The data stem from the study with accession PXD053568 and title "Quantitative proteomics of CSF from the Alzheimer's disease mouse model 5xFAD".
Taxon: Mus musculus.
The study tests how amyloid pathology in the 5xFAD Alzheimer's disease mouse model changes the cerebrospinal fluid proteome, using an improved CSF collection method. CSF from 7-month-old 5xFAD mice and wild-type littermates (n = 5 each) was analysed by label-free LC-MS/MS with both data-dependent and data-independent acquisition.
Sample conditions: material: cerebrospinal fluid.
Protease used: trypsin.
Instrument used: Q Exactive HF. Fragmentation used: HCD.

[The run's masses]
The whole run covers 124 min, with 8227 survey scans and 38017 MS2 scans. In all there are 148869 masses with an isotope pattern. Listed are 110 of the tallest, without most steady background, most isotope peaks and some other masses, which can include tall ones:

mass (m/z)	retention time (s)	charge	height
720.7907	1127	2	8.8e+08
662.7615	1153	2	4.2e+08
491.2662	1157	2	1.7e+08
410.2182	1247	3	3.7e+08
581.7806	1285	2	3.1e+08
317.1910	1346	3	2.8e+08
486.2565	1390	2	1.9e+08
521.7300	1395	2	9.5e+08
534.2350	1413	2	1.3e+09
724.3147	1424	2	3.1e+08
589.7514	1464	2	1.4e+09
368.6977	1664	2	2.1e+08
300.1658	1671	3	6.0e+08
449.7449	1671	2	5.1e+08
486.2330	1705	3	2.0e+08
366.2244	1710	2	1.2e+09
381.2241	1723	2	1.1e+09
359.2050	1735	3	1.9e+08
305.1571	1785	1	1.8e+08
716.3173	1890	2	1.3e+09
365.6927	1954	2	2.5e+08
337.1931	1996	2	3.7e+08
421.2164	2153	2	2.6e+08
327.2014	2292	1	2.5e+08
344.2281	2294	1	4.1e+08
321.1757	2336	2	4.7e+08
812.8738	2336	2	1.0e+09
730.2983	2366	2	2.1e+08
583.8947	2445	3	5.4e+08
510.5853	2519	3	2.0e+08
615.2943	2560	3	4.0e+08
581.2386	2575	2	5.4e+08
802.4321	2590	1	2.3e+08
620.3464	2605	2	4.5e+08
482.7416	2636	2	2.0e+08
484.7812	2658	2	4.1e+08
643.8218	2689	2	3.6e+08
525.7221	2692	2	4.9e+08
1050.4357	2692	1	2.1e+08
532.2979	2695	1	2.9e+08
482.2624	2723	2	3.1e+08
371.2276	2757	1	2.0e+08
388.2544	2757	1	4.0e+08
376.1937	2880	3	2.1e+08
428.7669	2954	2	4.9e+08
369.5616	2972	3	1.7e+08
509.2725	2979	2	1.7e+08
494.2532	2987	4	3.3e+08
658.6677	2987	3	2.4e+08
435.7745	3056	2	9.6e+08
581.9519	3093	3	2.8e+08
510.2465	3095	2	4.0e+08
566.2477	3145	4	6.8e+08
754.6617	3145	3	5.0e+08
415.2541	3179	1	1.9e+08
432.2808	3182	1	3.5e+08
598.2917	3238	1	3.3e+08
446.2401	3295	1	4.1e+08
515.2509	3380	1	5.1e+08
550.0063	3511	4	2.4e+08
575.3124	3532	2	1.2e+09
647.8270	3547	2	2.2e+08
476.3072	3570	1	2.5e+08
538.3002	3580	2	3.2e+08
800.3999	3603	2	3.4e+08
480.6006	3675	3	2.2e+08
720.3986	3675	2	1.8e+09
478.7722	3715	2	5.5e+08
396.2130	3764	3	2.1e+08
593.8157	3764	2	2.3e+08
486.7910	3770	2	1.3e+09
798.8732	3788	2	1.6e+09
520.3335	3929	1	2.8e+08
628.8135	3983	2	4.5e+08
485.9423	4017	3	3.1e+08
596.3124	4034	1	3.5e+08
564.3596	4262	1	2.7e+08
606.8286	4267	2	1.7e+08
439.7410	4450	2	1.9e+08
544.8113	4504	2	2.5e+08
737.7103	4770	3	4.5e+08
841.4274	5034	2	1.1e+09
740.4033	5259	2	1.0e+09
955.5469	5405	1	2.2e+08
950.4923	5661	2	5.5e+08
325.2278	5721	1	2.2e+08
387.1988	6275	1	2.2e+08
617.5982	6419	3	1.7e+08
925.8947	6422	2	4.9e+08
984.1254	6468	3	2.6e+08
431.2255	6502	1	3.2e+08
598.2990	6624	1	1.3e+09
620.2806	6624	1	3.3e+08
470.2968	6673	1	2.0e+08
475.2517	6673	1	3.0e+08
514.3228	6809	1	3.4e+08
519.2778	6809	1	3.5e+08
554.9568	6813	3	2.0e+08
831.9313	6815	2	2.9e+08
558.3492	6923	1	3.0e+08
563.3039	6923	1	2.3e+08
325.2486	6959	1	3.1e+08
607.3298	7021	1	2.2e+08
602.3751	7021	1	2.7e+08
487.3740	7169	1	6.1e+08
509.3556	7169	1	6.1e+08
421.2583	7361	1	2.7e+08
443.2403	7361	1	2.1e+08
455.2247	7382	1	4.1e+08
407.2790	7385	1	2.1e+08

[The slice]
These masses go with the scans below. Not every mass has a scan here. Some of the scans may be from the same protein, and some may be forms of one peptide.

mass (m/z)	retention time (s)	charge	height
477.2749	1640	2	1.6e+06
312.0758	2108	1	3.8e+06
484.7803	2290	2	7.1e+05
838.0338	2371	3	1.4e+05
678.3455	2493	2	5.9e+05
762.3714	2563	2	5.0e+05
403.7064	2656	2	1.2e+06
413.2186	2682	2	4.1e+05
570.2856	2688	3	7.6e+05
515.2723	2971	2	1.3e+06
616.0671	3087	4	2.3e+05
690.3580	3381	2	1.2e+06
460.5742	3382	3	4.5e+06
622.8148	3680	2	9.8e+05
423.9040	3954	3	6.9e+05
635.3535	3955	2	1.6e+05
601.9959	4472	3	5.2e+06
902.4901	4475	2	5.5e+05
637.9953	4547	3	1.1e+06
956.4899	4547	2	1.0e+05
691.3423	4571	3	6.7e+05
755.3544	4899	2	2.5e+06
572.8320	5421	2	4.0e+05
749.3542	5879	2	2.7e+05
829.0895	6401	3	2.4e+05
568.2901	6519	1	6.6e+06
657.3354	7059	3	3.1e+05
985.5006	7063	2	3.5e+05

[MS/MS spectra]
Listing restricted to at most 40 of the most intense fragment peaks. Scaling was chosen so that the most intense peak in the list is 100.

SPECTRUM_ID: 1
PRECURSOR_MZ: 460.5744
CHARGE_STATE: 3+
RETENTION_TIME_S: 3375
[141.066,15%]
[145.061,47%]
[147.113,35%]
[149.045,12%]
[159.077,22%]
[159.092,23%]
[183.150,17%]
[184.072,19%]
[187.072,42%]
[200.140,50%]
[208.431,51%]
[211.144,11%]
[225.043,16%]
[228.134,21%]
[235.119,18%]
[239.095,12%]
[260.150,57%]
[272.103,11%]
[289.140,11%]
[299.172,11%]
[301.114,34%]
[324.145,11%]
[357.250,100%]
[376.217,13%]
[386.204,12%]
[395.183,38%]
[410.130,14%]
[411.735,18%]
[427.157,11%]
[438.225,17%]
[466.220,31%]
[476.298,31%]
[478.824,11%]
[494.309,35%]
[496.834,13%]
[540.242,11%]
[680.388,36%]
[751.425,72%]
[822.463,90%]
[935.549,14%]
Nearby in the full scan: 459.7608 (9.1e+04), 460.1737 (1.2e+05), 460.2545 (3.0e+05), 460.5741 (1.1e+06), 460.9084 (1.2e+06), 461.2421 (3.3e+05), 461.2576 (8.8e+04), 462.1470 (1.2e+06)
Annotated peaks:
145.06: b2
147.11: y1
159.08: int. GE-CO
159.09: imm W
183.15: int. PI-CO
184.07: b3-H2O
187.07: int. GE
200.14: int. NL-CO
211.14: int. PI
228.13: int. NL
235.12: int. HP
299.17: int. NLA
301.11: int. GEN
324.15: int. WH
357.25: y3
376.22: y6^2
395.18: int. AWH
411.74: y7^2
427.16: b5-H2O
466.22: int. AAWH
476.30: y4-H2O
494.31: y4
540.24: b6-H2O
680.39: y5
751.43: y6
822.46: y7
935.55: y8
Rank 1: GSGENLAAWHPIK [99%]

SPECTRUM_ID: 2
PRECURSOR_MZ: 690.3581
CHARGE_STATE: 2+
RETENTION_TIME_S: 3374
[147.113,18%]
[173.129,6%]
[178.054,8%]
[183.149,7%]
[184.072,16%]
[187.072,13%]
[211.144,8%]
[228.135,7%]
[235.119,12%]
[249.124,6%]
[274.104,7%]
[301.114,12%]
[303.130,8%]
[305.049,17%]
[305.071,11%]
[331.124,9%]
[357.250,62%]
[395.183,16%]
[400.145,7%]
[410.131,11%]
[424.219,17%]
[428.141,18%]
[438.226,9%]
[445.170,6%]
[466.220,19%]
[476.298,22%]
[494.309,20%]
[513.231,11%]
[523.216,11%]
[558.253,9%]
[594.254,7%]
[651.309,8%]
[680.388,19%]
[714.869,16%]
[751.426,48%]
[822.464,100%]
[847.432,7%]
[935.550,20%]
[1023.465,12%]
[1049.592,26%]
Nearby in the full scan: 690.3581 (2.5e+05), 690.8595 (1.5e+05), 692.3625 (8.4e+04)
The same neutral mass as scan 1, at another charge and at about the same time. Shared peaks include scan 1's y1, y3, y4, y5, y6, y7 and y8.
Annotated peaks:
147.11: y1
183.15: int. PI-CO
184.07: b3-H2O
187.07: int. GE
211.14: int. PI
228.14: int. NL
235.12: int. HP
274.10: int. SGE
301.11: int. GEN
303.13: a4
331.12: b4
357.25: y3
395.18: int. AWH
428.14: b5-NH3
445.17: b5
466.22: int. AAWH
476.30: y4-H2O
494.31: y4
558.25: b6
680.39: y5
751.43: y6
822.46: y7
935.55: y8
1023.47: b10
1049.59: y9
Rank 1: GSGENLAAWHPIK [99%]

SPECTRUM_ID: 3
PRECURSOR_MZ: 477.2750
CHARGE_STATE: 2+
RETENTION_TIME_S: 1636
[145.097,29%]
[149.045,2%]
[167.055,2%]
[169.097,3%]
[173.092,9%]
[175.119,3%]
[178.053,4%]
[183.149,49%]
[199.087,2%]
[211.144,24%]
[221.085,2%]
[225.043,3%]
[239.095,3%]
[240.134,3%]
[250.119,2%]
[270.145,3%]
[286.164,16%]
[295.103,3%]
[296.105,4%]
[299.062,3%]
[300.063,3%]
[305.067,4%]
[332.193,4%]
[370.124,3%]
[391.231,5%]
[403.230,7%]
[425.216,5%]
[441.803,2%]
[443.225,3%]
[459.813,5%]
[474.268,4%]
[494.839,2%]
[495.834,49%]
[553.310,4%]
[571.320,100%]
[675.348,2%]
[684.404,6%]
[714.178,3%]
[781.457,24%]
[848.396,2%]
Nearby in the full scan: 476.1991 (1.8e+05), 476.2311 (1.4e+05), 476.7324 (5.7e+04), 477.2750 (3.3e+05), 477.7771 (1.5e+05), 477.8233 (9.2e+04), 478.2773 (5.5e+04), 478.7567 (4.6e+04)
Annotated peaks:
145.10: a2
169.10: int. AP
173.09: b2
183.15: int. PL-CO
211.14: int. PL
240.13: int. PAA
270.15: b3
286.16: y6^2
332.19: y3
391.23: y8^2
403.23: y4
425.22: int. PAAGQ
474.27: y5
571.32: y6
684.40: y7
781.46: y8
Rank 1: TAPLPAAGQK [99%]

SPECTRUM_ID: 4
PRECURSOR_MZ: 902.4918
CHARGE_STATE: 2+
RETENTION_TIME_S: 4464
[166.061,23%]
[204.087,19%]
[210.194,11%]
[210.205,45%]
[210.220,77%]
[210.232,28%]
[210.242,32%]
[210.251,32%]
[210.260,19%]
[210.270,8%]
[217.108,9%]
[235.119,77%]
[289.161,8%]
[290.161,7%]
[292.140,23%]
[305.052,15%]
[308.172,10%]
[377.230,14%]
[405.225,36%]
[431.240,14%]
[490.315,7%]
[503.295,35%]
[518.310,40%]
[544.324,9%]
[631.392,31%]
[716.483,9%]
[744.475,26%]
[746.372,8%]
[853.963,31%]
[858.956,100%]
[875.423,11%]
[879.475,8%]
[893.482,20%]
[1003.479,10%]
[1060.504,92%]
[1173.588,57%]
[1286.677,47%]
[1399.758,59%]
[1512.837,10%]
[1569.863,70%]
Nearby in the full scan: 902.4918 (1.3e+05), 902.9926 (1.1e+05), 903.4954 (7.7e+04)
Annotated peaks:
217.11: b2-H2O
235.12: b2
289.16: y3
292.14: b3
308.17: int. HGI
377.23: a4
405.23: b4
490.32: a5
503.30: y5
518.31: b5
631.39: b6
716.48: a7
744.48: b7
853.96: y16^2
875.42: y8
893.48: precursor-H2O^2
1003.48: y9
1060.50: y10
1173.59: y11
1286.68: y12
1399.76: y13
1512.84: y14
1569.86: y15
Rank 1: PHGILILGQEQDTLGGR [99%]

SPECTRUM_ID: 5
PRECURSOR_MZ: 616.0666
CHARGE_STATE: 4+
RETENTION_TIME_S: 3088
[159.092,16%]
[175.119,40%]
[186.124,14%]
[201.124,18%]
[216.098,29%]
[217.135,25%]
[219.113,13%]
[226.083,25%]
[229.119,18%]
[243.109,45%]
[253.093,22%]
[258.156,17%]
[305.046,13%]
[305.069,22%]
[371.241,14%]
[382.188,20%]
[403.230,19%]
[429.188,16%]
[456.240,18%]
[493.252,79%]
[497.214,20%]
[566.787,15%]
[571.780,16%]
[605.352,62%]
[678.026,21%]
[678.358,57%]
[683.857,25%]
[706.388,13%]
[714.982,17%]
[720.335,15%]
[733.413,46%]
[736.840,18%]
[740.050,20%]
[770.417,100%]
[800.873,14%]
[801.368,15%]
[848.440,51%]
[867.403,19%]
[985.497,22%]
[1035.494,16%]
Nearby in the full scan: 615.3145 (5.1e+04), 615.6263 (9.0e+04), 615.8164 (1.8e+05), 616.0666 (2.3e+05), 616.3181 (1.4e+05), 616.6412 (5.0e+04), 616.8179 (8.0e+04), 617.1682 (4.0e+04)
Annotated peaks:
159.09: imm W
175.12: y1
226.08: b2-NH3
243.11: b2
429.19: b3
456.24: y14^3
678.03: y20^3
678.36: y20^3 M+1
683.86: y14^2
740.05: y21^3
770.42: y8
Rank 1: NQWPVRDPTPQDAGKPSGPGSIR selected as M+1 [60%]; or none of these [40%]

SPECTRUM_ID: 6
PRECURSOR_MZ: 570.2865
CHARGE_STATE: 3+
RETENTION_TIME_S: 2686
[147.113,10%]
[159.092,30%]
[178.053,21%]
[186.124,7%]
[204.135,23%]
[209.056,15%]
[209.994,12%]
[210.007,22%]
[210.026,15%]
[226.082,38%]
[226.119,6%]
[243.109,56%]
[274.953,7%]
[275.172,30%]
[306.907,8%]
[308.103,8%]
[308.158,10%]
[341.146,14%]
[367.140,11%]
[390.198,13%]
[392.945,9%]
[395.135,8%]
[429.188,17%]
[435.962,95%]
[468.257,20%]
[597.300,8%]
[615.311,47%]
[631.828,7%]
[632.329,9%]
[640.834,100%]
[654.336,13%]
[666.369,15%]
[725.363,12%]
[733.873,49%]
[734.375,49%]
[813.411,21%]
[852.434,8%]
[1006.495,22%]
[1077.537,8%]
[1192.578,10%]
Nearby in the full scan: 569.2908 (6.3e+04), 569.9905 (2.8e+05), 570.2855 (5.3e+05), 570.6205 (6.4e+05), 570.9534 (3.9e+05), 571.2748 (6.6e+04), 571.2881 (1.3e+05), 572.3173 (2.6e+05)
Annotated peaks:
147.11: y1
159.09: imm W
186.12: y2-H2O
204.14: y2
226.08: b2-NH3
226.12: int. PQ
243.11: b2
275.17: y3
308.16: y6^2
341.15: int. PQD
390.20: y4
429.19: b3
468.26: int. PVRD
597.30: y6-H2O
615.31: y6
631.83: y12-H2O^2
632.33: y12-H2O^2 M+1
640.83: y12^2
725.36: y13-NH3^2
733.87: y13^2
734.38: y13^2 M+1
813.41: y8
Rank 1: NQWPVRDPTPQDAGK [99%]

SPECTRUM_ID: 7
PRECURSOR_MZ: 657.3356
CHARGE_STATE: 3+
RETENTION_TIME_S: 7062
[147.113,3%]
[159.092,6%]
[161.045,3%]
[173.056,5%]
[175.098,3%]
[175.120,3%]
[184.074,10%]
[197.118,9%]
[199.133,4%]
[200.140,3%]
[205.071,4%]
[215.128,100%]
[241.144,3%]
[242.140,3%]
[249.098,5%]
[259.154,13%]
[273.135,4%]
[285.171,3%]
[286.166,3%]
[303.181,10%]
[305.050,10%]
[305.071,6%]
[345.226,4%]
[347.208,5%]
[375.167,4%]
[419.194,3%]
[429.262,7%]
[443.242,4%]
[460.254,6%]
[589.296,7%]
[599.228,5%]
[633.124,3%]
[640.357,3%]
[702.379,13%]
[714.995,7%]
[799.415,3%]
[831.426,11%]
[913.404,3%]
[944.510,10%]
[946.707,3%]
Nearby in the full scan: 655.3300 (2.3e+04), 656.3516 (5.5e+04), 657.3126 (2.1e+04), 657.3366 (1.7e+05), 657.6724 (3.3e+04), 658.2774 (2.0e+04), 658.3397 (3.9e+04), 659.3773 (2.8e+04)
Annotated peaks:
159.09: imm W
173.06: b2
175.12: y1
345.23: y3
460.25: y4
589.30: y5
702.38: y6
831.43: y7
913.40: b9
944.51: y8
Rank 1: DGAWDSPALLLELEDAVR [99%]

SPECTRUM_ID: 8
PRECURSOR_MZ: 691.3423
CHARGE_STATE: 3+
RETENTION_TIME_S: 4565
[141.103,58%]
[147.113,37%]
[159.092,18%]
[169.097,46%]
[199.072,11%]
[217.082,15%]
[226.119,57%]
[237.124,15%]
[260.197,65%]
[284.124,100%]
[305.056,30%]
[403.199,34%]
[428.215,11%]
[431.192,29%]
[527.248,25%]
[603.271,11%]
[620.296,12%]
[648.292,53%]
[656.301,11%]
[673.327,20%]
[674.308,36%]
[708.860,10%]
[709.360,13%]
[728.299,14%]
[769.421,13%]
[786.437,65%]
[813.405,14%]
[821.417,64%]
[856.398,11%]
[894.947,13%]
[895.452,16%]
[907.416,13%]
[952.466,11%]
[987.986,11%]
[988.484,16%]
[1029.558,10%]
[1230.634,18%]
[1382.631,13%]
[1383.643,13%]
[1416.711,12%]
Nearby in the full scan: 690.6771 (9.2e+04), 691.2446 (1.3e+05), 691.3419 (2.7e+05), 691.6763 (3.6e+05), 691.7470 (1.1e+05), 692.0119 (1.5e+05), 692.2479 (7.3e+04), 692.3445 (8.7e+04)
Annotated peaks:
141.10: a2
147.11: y1
159.09: imm W
169.10: b2
226.12: int. PQ
260.20: y2
284.12: b3
403.20: a4
428.22: int. SDKP
431.19: b4
527.25: int. PSLND
656.30: b6
708.86: y12^2
709.36: y12^2 M+1
728.30: int. PQWNSD
786.44: y7
821.42: y14^2
894.95: y15^2
895.45: y15^2 M+1
952.47: y16^2
987.99: y17^2
988.48: y17^2 M+1
1029.56: y9
1230.63: y11
1383.64: b12
1416.71: y12
Rank 1: PADFPQWNSDKPSLNDIK [99%]

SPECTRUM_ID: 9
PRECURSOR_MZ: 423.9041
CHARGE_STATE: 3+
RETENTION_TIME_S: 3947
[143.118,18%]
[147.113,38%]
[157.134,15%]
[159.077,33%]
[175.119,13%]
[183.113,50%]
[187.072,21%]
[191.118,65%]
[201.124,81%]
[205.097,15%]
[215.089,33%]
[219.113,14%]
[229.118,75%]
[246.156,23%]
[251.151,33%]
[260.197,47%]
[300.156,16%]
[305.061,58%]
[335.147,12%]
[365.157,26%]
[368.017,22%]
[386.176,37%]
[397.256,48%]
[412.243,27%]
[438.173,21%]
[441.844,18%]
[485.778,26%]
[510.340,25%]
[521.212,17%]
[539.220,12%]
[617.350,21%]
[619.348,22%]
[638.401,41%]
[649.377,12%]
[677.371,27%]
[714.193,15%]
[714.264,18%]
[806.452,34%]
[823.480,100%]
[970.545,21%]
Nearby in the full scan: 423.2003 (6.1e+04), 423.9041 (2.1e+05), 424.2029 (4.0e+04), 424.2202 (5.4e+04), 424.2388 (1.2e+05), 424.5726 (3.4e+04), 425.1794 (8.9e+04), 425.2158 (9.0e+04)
Annotated peaks:
147.11: y1
159.08: int. DA-CO
187.07: int. DA
191.12: int. AF-CO
201.12: a2
205.10: int. FG
219.11: int. AF
229.12: b2
251.15: int. LH
260.20: y2
300.16: b3
397.26: y3
412.24: y7^2
485.78: y8^2
510.34: y4
638.40: y5
806.45: y7-NH3
823.48: y7
970.55: y8
Rank 1: LDAFGQQLHLK [99%]

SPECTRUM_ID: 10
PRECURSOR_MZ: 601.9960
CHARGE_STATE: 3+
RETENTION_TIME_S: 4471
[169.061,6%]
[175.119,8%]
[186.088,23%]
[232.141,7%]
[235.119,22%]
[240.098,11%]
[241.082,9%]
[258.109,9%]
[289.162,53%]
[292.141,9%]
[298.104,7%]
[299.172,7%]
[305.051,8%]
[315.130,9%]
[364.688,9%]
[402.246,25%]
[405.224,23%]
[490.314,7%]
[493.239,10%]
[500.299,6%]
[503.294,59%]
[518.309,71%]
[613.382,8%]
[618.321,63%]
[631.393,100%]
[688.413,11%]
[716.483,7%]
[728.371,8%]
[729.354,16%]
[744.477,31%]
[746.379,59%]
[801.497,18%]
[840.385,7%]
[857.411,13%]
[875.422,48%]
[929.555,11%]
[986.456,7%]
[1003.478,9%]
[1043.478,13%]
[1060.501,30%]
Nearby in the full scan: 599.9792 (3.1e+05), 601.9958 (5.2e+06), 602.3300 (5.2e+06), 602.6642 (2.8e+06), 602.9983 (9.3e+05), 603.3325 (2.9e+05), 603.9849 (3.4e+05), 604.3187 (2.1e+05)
Same neutral mass as scan 4, at another charge and at about the same time. Recurring here: that scan's b5, b6, b7, y3, y5, y8, y9 and y10.
Annotated peaks:
175.12: y1
186.09: int. GQ
232.14: y2
235.12: b2
240.10: int. QE-H2O
258.11: int. QE
289.16: y3
292.14: b3
299.17: int. LGQ
315.13: int. GQE
364.69: y7-H2O^2
402.25: y4
405.22: b4
490.31: a5
493.24: y9-H2O^2
500.30: b5-H2O
503.29: y5
518.31: b5
613.38: b6-H2O
618.32: y6
631.39: b6
716.48: a7
728.37: y7-H2O
729.35: y7-NH3
744.48: b7
746.38: y7
801.50: b8
857.41: y8-H2O
875.42: y8
929.56: b9
986.46: y9-NH3
1003.48: y9
1043.48: y10-NH3
1060.50: y10
Rank 1: PHGILILGQEQDTLGGR [95%]

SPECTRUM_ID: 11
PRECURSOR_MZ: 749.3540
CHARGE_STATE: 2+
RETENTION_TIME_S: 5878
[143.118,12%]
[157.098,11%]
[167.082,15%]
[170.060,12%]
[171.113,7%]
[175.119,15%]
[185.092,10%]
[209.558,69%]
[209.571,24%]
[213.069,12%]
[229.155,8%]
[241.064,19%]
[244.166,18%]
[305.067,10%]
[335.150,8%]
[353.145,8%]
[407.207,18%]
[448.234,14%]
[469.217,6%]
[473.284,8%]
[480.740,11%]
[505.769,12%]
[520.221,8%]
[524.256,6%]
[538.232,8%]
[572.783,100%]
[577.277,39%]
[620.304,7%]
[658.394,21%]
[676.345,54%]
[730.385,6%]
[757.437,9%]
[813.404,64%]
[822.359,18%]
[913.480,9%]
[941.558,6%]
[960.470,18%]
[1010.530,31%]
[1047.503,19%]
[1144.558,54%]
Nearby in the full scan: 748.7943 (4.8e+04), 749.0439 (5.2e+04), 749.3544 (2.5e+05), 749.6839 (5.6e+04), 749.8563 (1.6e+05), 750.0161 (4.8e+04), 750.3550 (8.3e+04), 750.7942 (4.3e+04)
Annotated peaks:
157.10: int. PS-CO
167.08: int. PS-H2O
175.12: y1
185.09: int. PS
213.07: a2
241.06: b2
335.15: y2
407.21: y6^2
448.23: y3
469.22: int. PSFH
480.74: y7^2
520.22: b5-H2O
524.26: y8^2
538.23: b5
572.78: y9^2
577.28: y4
676.35: y5
813.40: y6
822.36: b7
960.47: y7
1047.50: y8
1144.56: y9
Rank 1: C[+39.9949]PIPSFHVELC[+57.0215]R [75%]; or none of these [25%]

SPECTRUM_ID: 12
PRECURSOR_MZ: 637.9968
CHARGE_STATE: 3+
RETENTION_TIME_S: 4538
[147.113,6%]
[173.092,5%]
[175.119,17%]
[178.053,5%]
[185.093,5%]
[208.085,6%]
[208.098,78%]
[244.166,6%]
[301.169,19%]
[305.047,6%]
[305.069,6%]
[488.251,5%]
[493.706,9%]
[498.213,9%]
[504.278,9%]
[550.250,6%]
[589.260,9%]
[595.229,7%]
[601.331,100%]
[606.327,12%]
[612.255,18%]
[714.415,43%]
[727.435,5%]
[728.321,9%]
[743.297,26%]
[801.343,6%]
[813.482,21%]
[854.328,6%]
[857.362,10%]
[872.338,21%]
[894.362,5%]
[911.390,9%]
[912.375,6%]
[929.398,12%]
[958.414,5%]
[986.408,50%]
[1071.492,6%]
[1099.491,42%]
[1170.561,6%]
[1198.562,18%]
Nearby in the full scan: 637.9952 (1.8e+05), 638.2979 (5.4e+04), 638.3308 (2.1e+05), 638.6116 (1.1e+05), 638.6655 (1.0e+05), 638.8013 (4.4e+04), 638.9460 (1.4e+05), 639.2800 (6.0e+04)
Annotated peaks:
175.12: y1
185.09: int. PS
301.17: y5^2
493.71: b8^2
504.28: y4
550.25: b9^2
601.33: y5
714.42: y6
728.32: b6
813.48: y7
857.36: b7
958.41: a8
986.41: b8
1071.49: a9
1099.49: b9
1170.56: a10
1198.56: b10
Rank 1: RPTEEDEELVLPSLER [99%]

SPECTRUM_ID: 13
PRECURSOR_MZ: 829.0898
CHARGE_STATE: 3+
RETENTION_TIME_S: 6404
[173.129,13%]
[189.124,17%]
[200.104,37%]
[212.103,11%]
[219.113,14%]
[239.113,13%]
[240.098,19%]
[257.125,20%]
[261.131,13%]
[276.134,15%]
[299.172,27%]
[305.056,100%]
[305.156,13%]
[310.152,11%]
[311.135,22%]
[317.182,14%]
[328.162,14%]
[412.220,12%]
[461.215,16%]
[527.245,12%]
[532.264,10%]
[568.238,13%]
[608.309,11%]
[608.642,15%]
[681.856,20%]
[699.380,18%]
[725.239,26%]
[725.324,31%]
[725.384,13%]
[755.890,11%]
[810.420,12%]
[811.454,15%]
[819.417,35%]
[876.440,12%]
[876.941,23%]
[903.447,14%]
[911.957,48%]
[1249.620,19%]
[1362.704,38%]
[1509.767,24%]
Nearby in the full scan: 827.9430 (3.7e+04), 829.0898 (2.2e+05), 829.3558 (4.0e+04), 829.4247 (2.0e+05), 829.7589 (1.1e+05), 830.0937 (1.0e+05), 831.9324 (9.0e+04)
Annotated peaks:
189.12: y2
299.17: y3-H2O
317.18: y3
328.16: int. AQQ
412.22: b4
461.22: int. FQNA
527.25: b5
532.26: b10^2
681.86: b13^2
810.42: b15-H2O^2
819.42: b15^2
876.44: b16^2
876.94: b16^2 M+1
903.45: b17-NH3^2
911.96: b17^2
1249.62: b12
1362.70: b13
1509.77: b14
Rank 1: SPNIDQLASHSVLFQNAFAQQAV [99%]

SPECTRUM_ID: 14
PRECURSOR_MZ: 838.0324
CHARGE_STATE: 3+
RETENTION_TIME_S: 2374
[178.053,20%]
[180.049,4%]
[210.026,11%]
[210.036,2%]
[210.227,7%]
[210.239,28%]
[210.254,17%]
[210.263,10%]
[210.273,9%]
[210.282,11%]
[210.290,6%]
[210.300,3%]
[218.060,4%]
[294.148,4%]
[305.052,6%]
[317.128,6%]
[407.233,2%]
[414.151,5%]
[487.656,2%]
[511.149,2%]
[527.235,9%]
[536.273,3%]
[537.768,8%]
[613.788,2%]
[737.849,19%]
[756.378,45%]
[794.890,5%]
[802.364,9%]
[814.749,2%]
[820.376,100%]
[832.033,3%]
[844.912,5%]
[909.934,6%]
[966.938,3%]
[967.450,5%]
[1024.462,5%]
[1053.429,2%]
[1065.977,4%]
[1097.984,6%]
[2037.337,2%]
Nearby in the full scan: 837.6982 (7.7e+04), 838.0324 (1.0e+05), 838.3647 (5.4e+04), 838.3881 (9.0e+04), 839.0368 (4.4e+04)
Annotated peaks:
218.06: b2
294.15: y5-H2O^2
317.13: b3
537.77: y9^2
737.85: y13^2
844.91: y15^2
1024.46: y18^2
1065.98: y19-CH4SO^2
1097.98: y19^2
Rank 1: C[+57.0215]GVM[+15.9949]DDETLPTSDSRPESQNTR selected as M+1 [90%]

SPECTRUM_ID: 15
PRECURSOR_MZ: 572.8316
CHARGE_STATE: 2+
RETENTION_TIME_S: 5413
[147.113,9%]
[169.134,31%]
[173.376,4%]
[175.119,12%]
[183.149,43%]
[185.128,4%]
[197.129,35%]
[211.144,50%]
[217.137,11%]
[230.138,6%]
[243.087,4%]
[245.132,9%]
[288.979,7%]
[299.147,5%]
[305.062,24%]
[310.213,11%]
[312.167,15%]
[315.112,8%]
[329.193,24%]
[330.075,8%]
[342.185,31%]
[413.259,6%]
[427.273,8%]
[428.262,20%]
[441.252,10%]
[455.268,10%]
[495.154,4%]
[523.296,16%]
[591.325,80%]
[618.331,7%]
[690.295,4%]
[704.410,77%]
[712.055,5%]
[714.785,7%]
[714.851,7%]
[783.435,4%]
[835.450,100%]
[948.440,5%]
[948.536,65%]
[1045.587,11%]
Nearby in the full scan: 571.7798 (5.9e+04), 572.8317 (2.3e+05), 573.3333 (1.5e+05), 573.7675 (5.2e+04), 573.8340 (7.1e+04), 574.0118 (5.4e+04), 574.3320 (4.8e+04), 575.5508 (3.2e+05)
Annotated peaks:
169.13: a2
175.12: y1
183.15: int. PL-CO
197.13: b2
211.14: int. PL
217.14: int. LM-CO
245.13: int. LM
310.21: b3
312.17: y3-NH3
329.19: y3
342.19: int. PLM
413.26: a4
428.26: y4
441.25: b4
455.27: int. PLML
523.30: y9^2
591.33: y5
618.33: int. PLMLY
704.41: y6
835.45: y7
948.54: y8
1045.59: y9
Rank 1: VPLMLYVPGR [99%]

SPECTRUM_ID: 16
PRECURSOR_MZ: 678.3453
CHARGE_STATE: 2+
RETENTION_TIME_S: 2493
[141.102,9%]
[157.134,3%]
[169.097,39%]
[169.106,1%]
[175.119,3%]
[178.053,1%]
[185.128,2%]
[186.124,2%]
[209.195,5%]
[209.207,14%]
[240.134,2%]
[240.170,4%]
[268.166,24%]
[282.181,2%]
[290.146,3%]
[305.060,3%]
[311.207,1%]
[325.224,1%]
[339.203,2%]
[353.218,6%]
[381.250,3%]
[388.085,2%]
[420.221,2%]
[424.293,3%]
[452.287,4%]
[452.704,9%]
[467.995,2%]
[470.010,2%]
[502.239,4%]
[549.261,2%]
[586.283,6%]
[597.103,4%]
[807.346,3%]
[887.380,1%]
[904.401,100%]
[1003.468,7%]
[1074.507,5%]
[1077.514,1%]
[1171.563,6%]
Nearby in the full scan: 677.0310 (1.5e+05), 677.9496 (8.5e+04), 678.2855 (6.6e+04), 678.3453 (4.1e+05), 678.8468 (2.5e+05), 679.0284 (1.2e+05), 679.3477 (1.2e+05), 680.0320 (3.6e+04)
Annotated peaks:
141.10: int. AP-CO
157.13: a2
169.10: int. AP
175.12: y1
185.13: b2
240.13: int. APA
268.17: int. PAV
282.18: b3
325.22: a4
339.20: int. APAV
353.22: b4
420.22: y4
424.29: a5
452.29: b5
452.70: y8^2
502.24: y9^2
549.26: y5
586.28: y11^2
807.35: y7
887.38: y8-NH3
904.40: y8
1003.47: y9
1074.51: y10
1171.56: y11
Rank 1: LAPAVPEEESSAR [99%]

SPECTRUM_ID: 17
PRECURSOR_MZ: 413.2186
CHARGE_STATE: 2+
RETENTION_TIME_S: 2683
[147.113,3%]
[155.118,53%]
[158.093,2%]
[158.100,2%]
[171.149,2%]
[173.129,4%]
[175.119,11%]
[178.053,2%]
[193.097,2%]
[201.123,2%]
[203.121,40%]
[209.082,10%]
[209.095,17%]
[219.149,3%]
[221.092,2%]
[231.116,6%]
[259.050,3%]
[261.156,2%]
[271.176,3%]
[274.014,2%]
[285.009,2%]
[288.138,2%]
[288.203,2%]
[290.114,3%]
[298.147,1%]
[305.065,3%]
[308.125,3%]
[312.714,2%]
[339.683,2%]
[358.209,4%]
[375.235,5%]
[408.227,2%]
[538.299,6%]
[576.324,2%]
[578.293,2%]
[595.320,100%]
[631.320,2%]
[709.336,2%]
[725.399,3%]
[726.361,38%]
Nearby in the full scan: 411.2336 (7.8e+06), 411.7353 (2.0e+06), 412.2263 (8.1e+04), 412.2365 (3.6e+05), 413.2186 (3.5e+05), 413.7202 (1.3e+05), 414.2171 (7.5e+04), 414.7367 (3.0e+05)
Annotated peaks:
158.09: y1-NH3
173.13: int. SI-CO
175.12: y1
193.10: int. GY-CO
201.12: int. SI
203.12: a2
221.09: int. GY
231.12: b2
271.18: y2-NH3
288.14: b3
288.20: y2
290.11: int. GYS-H2O
308.13: int. GYS
358.21: y3-NH3
375.24: y3
538.30: y4
578.29: y5-NH3
595.32: y5
709.34: y6-NH3
726.36: y6
Rank 1: VMGYSIR [99%]

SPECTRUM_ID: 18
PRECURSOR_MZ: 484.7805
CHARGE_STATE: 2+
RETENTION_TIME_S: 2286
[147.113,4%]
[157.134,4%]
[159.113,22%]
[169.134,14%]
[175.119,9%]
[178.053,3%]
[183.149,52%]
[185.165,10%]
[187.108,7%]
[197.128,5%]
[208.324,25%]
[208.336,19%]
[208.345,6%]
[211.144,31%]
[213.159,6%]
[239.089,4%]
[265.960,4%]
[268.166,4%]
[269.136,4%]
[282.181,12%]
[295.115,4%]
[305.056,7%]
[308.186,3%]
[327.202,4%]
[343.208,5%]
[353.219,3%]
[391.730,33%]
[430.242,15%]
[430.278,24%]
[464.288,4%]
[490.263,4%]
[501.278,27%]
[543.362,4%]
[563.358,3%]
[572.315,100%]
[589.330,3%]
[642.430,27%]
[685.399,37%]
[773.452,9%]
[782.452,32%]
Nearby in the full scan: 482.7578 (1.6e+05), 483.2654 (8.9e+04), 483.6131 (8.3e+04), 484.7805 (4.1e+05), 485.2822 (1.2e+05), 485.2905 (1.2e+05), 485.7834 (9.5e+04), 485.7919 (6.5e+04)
Annotated peaks:
159.11: a2
169.13: int. VP-CO
175.12: y1
183.15: int. PL-CO
187.11: b2
197.13: int. VP
211.14: int. PL
282.18: int. PLA
343.21: y3
353.22: int. PLAA
391.73: y8^2
430.24: y4
501.28: y5
572.32: y6
685.40: y7
782.45: y8
Rank 1: SVPLAASPAR [99%]

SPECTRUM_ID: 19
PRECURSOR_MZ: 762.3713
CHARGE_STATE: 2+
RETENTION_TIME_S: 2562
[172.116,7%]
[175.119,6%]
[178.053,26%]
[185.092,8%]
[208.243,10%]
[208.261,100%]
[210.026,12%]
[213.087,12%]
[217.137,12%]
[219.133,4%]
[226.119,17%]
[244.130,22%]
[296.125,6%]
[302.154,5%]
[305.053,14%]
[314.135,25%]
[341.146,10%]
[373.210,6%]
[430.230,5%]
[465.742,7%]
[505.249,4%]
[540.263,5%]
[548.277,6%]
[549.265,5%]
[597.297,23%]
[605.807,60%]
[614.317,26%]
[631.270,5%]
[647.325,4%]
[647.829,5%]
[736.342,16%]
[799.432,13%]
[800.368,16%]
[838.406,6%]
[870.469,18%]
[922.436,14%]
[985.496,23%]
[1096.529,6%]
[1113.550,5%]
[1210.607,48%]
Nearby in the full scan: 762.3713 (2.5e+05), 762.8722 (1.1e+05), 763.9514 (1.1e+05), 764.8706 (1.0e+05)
Annotated peaks:
185.09: a2
213.09: b2
219.13: y2
226.12: int. PQ
296.13: b3-H2O
314.14: b3
341.15: int. PQD
373.21: y4
430.23: y5
548.28: y12-H2O^2
597.30: y13-NH3^2
605.81: y13^2
614.32: y7
647.33: y14-H2O^2
647.83: y14-H2O^2 M+1
799.43: y9
870.47: y10
985.50: y11
1096.53: y12-NH3
1113.55: y12
1210.61: y13
Rank 1: DPTPQDAGKPSGPGSI [99%]

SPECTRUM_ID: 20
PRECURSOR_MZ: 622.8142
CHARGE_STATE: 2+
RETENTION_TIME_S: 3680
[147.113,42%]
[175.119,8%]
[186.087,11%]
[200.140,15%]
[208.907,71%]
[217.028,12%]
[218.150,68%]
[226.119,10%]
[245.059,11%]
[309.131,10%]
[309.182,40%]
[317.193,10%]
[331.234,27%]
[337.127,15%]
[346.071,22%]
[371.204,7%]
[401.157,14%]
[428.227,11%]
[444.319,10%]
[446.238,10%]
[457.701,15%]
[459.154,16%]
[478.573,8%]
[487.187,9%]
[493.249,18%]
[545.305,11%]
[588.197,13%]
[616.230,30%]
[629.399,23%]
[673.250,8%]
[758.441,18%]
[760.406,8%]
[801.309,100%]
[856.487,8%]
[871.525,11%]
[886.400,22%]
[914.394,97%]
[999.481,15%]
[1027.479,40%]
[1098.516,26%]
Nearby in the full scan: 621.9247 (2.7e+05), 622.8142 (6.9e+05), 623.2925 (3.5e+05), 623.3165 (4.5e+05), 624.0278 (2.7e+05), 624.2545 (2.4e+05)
Annotated peaks:
147.11: y1
186.09: int. GQ
200.14: y2-H2O
218.15: y2
245.06: b2
331.23: y3
444.32: y4
487.19: b4
616.23: b5
629.40: y6
673.25: b6
758.44: y7
801.31: b7
871.53: y8
886.40: a8
914.39: b8
999.48: a9
1027.48: b9
1098.52: b10
Rank 1: M[+15.9949]D[-18.0106]ELEGQLLAK [85%]; or M[+15.9949]DE[-18.0106]LEGQLLAK [5%]
Too few site-determining ions to place the modification firmly.

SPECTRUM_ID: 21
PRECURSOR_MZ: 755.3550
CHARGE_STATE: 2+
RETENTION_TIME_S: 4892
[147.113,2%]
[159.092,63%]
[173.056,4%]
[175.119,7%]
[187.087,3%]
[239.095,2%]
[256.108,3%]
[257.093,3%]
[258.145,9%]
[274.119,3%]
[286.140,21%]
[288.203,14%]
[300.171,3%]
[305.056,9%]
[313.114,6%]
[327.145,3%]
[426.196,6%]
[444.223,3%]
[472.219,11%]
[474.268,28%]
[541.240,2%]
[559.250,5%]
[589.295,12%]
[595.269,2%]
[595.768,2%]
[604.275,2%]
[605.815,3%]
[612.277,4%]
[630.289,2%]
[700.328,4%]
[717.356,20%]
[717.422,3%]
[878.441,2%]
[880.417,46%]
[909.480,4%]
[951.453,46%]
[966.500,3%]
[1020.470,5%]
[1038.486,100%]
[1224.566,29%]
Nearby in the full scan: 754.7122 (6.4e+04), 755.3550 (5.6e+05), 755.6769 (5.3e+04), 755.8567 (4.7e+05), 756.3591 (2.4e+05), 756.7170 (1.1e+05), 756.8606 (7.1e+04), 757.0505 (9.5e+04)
Annotated peaks:
159.09: imm W
173.06: b2
175.12: y1
256.11: int. WS-H2O
258.15: a3
274.12: int. WS
286.14: b3
288.20: y2
300.17: int. LW
444.22: a4
472.22: b4
474.27: y4
541.24: b5-H2O
559.25: b5
589.30: y5
604.28: y10-NH3^2
612.28: b6-H2O
630.29: b6
700.33: y6-NH3
717.36: y6
880.42: y7
951.45: y8
1020.47: y9-H2O
1038.49: y9
1224.57: y10
Rank 1: DGLWSAYQDGELR [99%]

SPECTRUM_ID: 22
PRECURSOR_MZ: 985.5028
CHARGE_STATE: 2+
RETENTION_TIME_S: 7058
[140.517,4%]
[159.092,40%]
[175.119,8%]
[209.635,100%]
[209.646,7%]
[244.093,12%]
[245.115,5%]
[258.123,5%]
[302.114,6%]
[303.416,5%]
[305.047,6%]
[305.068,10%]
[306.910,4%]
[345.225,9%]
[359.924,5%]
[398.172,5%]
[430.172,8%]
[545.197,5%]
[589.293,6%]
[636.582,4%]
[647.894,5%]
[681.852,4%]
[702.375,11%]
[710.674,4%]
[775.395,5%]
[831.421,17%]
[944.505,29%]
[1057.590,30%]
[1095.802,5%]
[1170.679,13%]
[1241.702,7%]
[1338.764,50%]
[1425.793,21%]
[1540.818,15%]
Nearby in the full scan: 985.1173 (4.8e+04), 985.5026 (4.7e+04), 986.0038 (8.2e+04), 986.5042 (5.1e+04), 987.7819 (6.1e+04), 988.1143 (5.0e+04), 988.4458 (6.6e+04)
Same neutral mass as scan 7, at another charge and at about the same time. Shared peaks include that scan's y1, y3, y5, y6, y7 and y8.
Annotated peaks:
159.09: imm W
175.12: y1
244.09: b3
258.12: int. AW
302.11: int. WD
345.23: y3
430.17: b4
545.20: b5
589.29: y5
702.38: y6
831.42: y7
944.51: y8
1057.59: y9
1170.68: y10
1241.70: y11
1338.76: y12
1425.79: y13
1540.82: y14
Rank 1: DGAWDSPALLLELEDAVR [99%]

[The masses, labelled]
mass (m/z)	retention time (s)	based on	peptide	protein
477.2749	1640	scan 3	TAPLPAAGQK	Ids
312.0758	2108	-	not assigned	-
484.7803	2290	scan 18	SVPLAASPAR	Nptxr
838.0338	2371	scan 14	C[+57.0215]GVM[+15.9949]DDETLPTSDSRPESQNTR selected as M+1	Adamts1
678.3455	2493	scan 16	LAPAVPEEESSAR	Adamts1
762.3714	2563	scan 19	DPTPQDAGKPSGPGSI	Adamts1
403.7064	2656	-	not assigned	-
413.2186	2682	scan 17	VMGYSIR	Ids
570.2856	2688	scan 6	NQWPVRDPTPQDAGK	Adamts1
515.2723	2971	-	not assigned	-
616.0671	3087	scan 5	NQWPVRDPTPQDAGKPSGPGSIR selected as M+1 (uncertain)	Adamts1, if the peptide is right
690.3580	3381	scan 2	GSGENLAAWHPIK	Nptxr
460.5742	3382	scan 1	GSGENLAAWHPIK	Nptxr
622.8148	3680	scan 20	M[+15.9949]D[-18.0106]ELEGQLLAK (site uncertain)	a variant or close relative of Nptxr
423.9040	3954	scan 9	LDAFGQQLHLK	Adamts1
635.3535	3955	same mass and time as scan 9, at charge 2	LDAFGQQLHLK	Adamts1
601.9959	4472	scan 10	PHGILILGQEQDTLGGR	Nptxr
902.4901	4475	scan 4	PHGILILGQEQDTLGGR	Nptxr
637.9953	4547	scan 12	RPTEEDEELVLPSLER	Adamts1
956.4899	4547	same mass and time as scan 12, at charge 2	RPTEEDEELVLPSLER	Adamts1
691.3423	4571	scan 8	PADFPQWNSDKPSLNDIK	Ids
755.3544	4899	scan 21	DGLWSAYQDGELR	Nptxr
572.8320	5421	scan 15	VPLMLYVPGR	Ids
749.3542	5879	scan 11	C[+39.9949]PIPSFHVELC[+57.0215]R (uncertain)	Ids, if the peptide is right
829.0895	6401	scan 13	SPNIDQLASHSVLFQNAFAQQAV	Ids
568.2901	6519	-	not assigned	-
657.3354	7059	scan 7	DGAWDSPALLLELEDAVR	Nptxr
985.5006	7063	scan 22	DGAWDSPALLLELEDAVR	Nptxr

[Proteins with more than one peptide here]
- Scans 1, 2, 4, 7, 10, 18, 20, 21 and 22: 6 peptides of Neuronal pentraxin receptor (Nptxr, Q99J85) or of its close relatives.
- Scans 3, 8, 13, 15 and 17: 5 peptides of Iduronate 2-sulfatase (Ids, Q08890). These scans cover residues 63-85, 359-378 and 471-495 of its 552 residues. Scan 11 may belong here too.
- Scans 6, 9, 12, 14, 16 and 19: 6 peptides of A disintegrin and metalloproteinase with thrombospondin motifs 1 (Adamts1, P97857). These scans cover residues 55-70, 83-93, 176-188 and 206-249 of its 968 residues. Scan 5 may belong here too.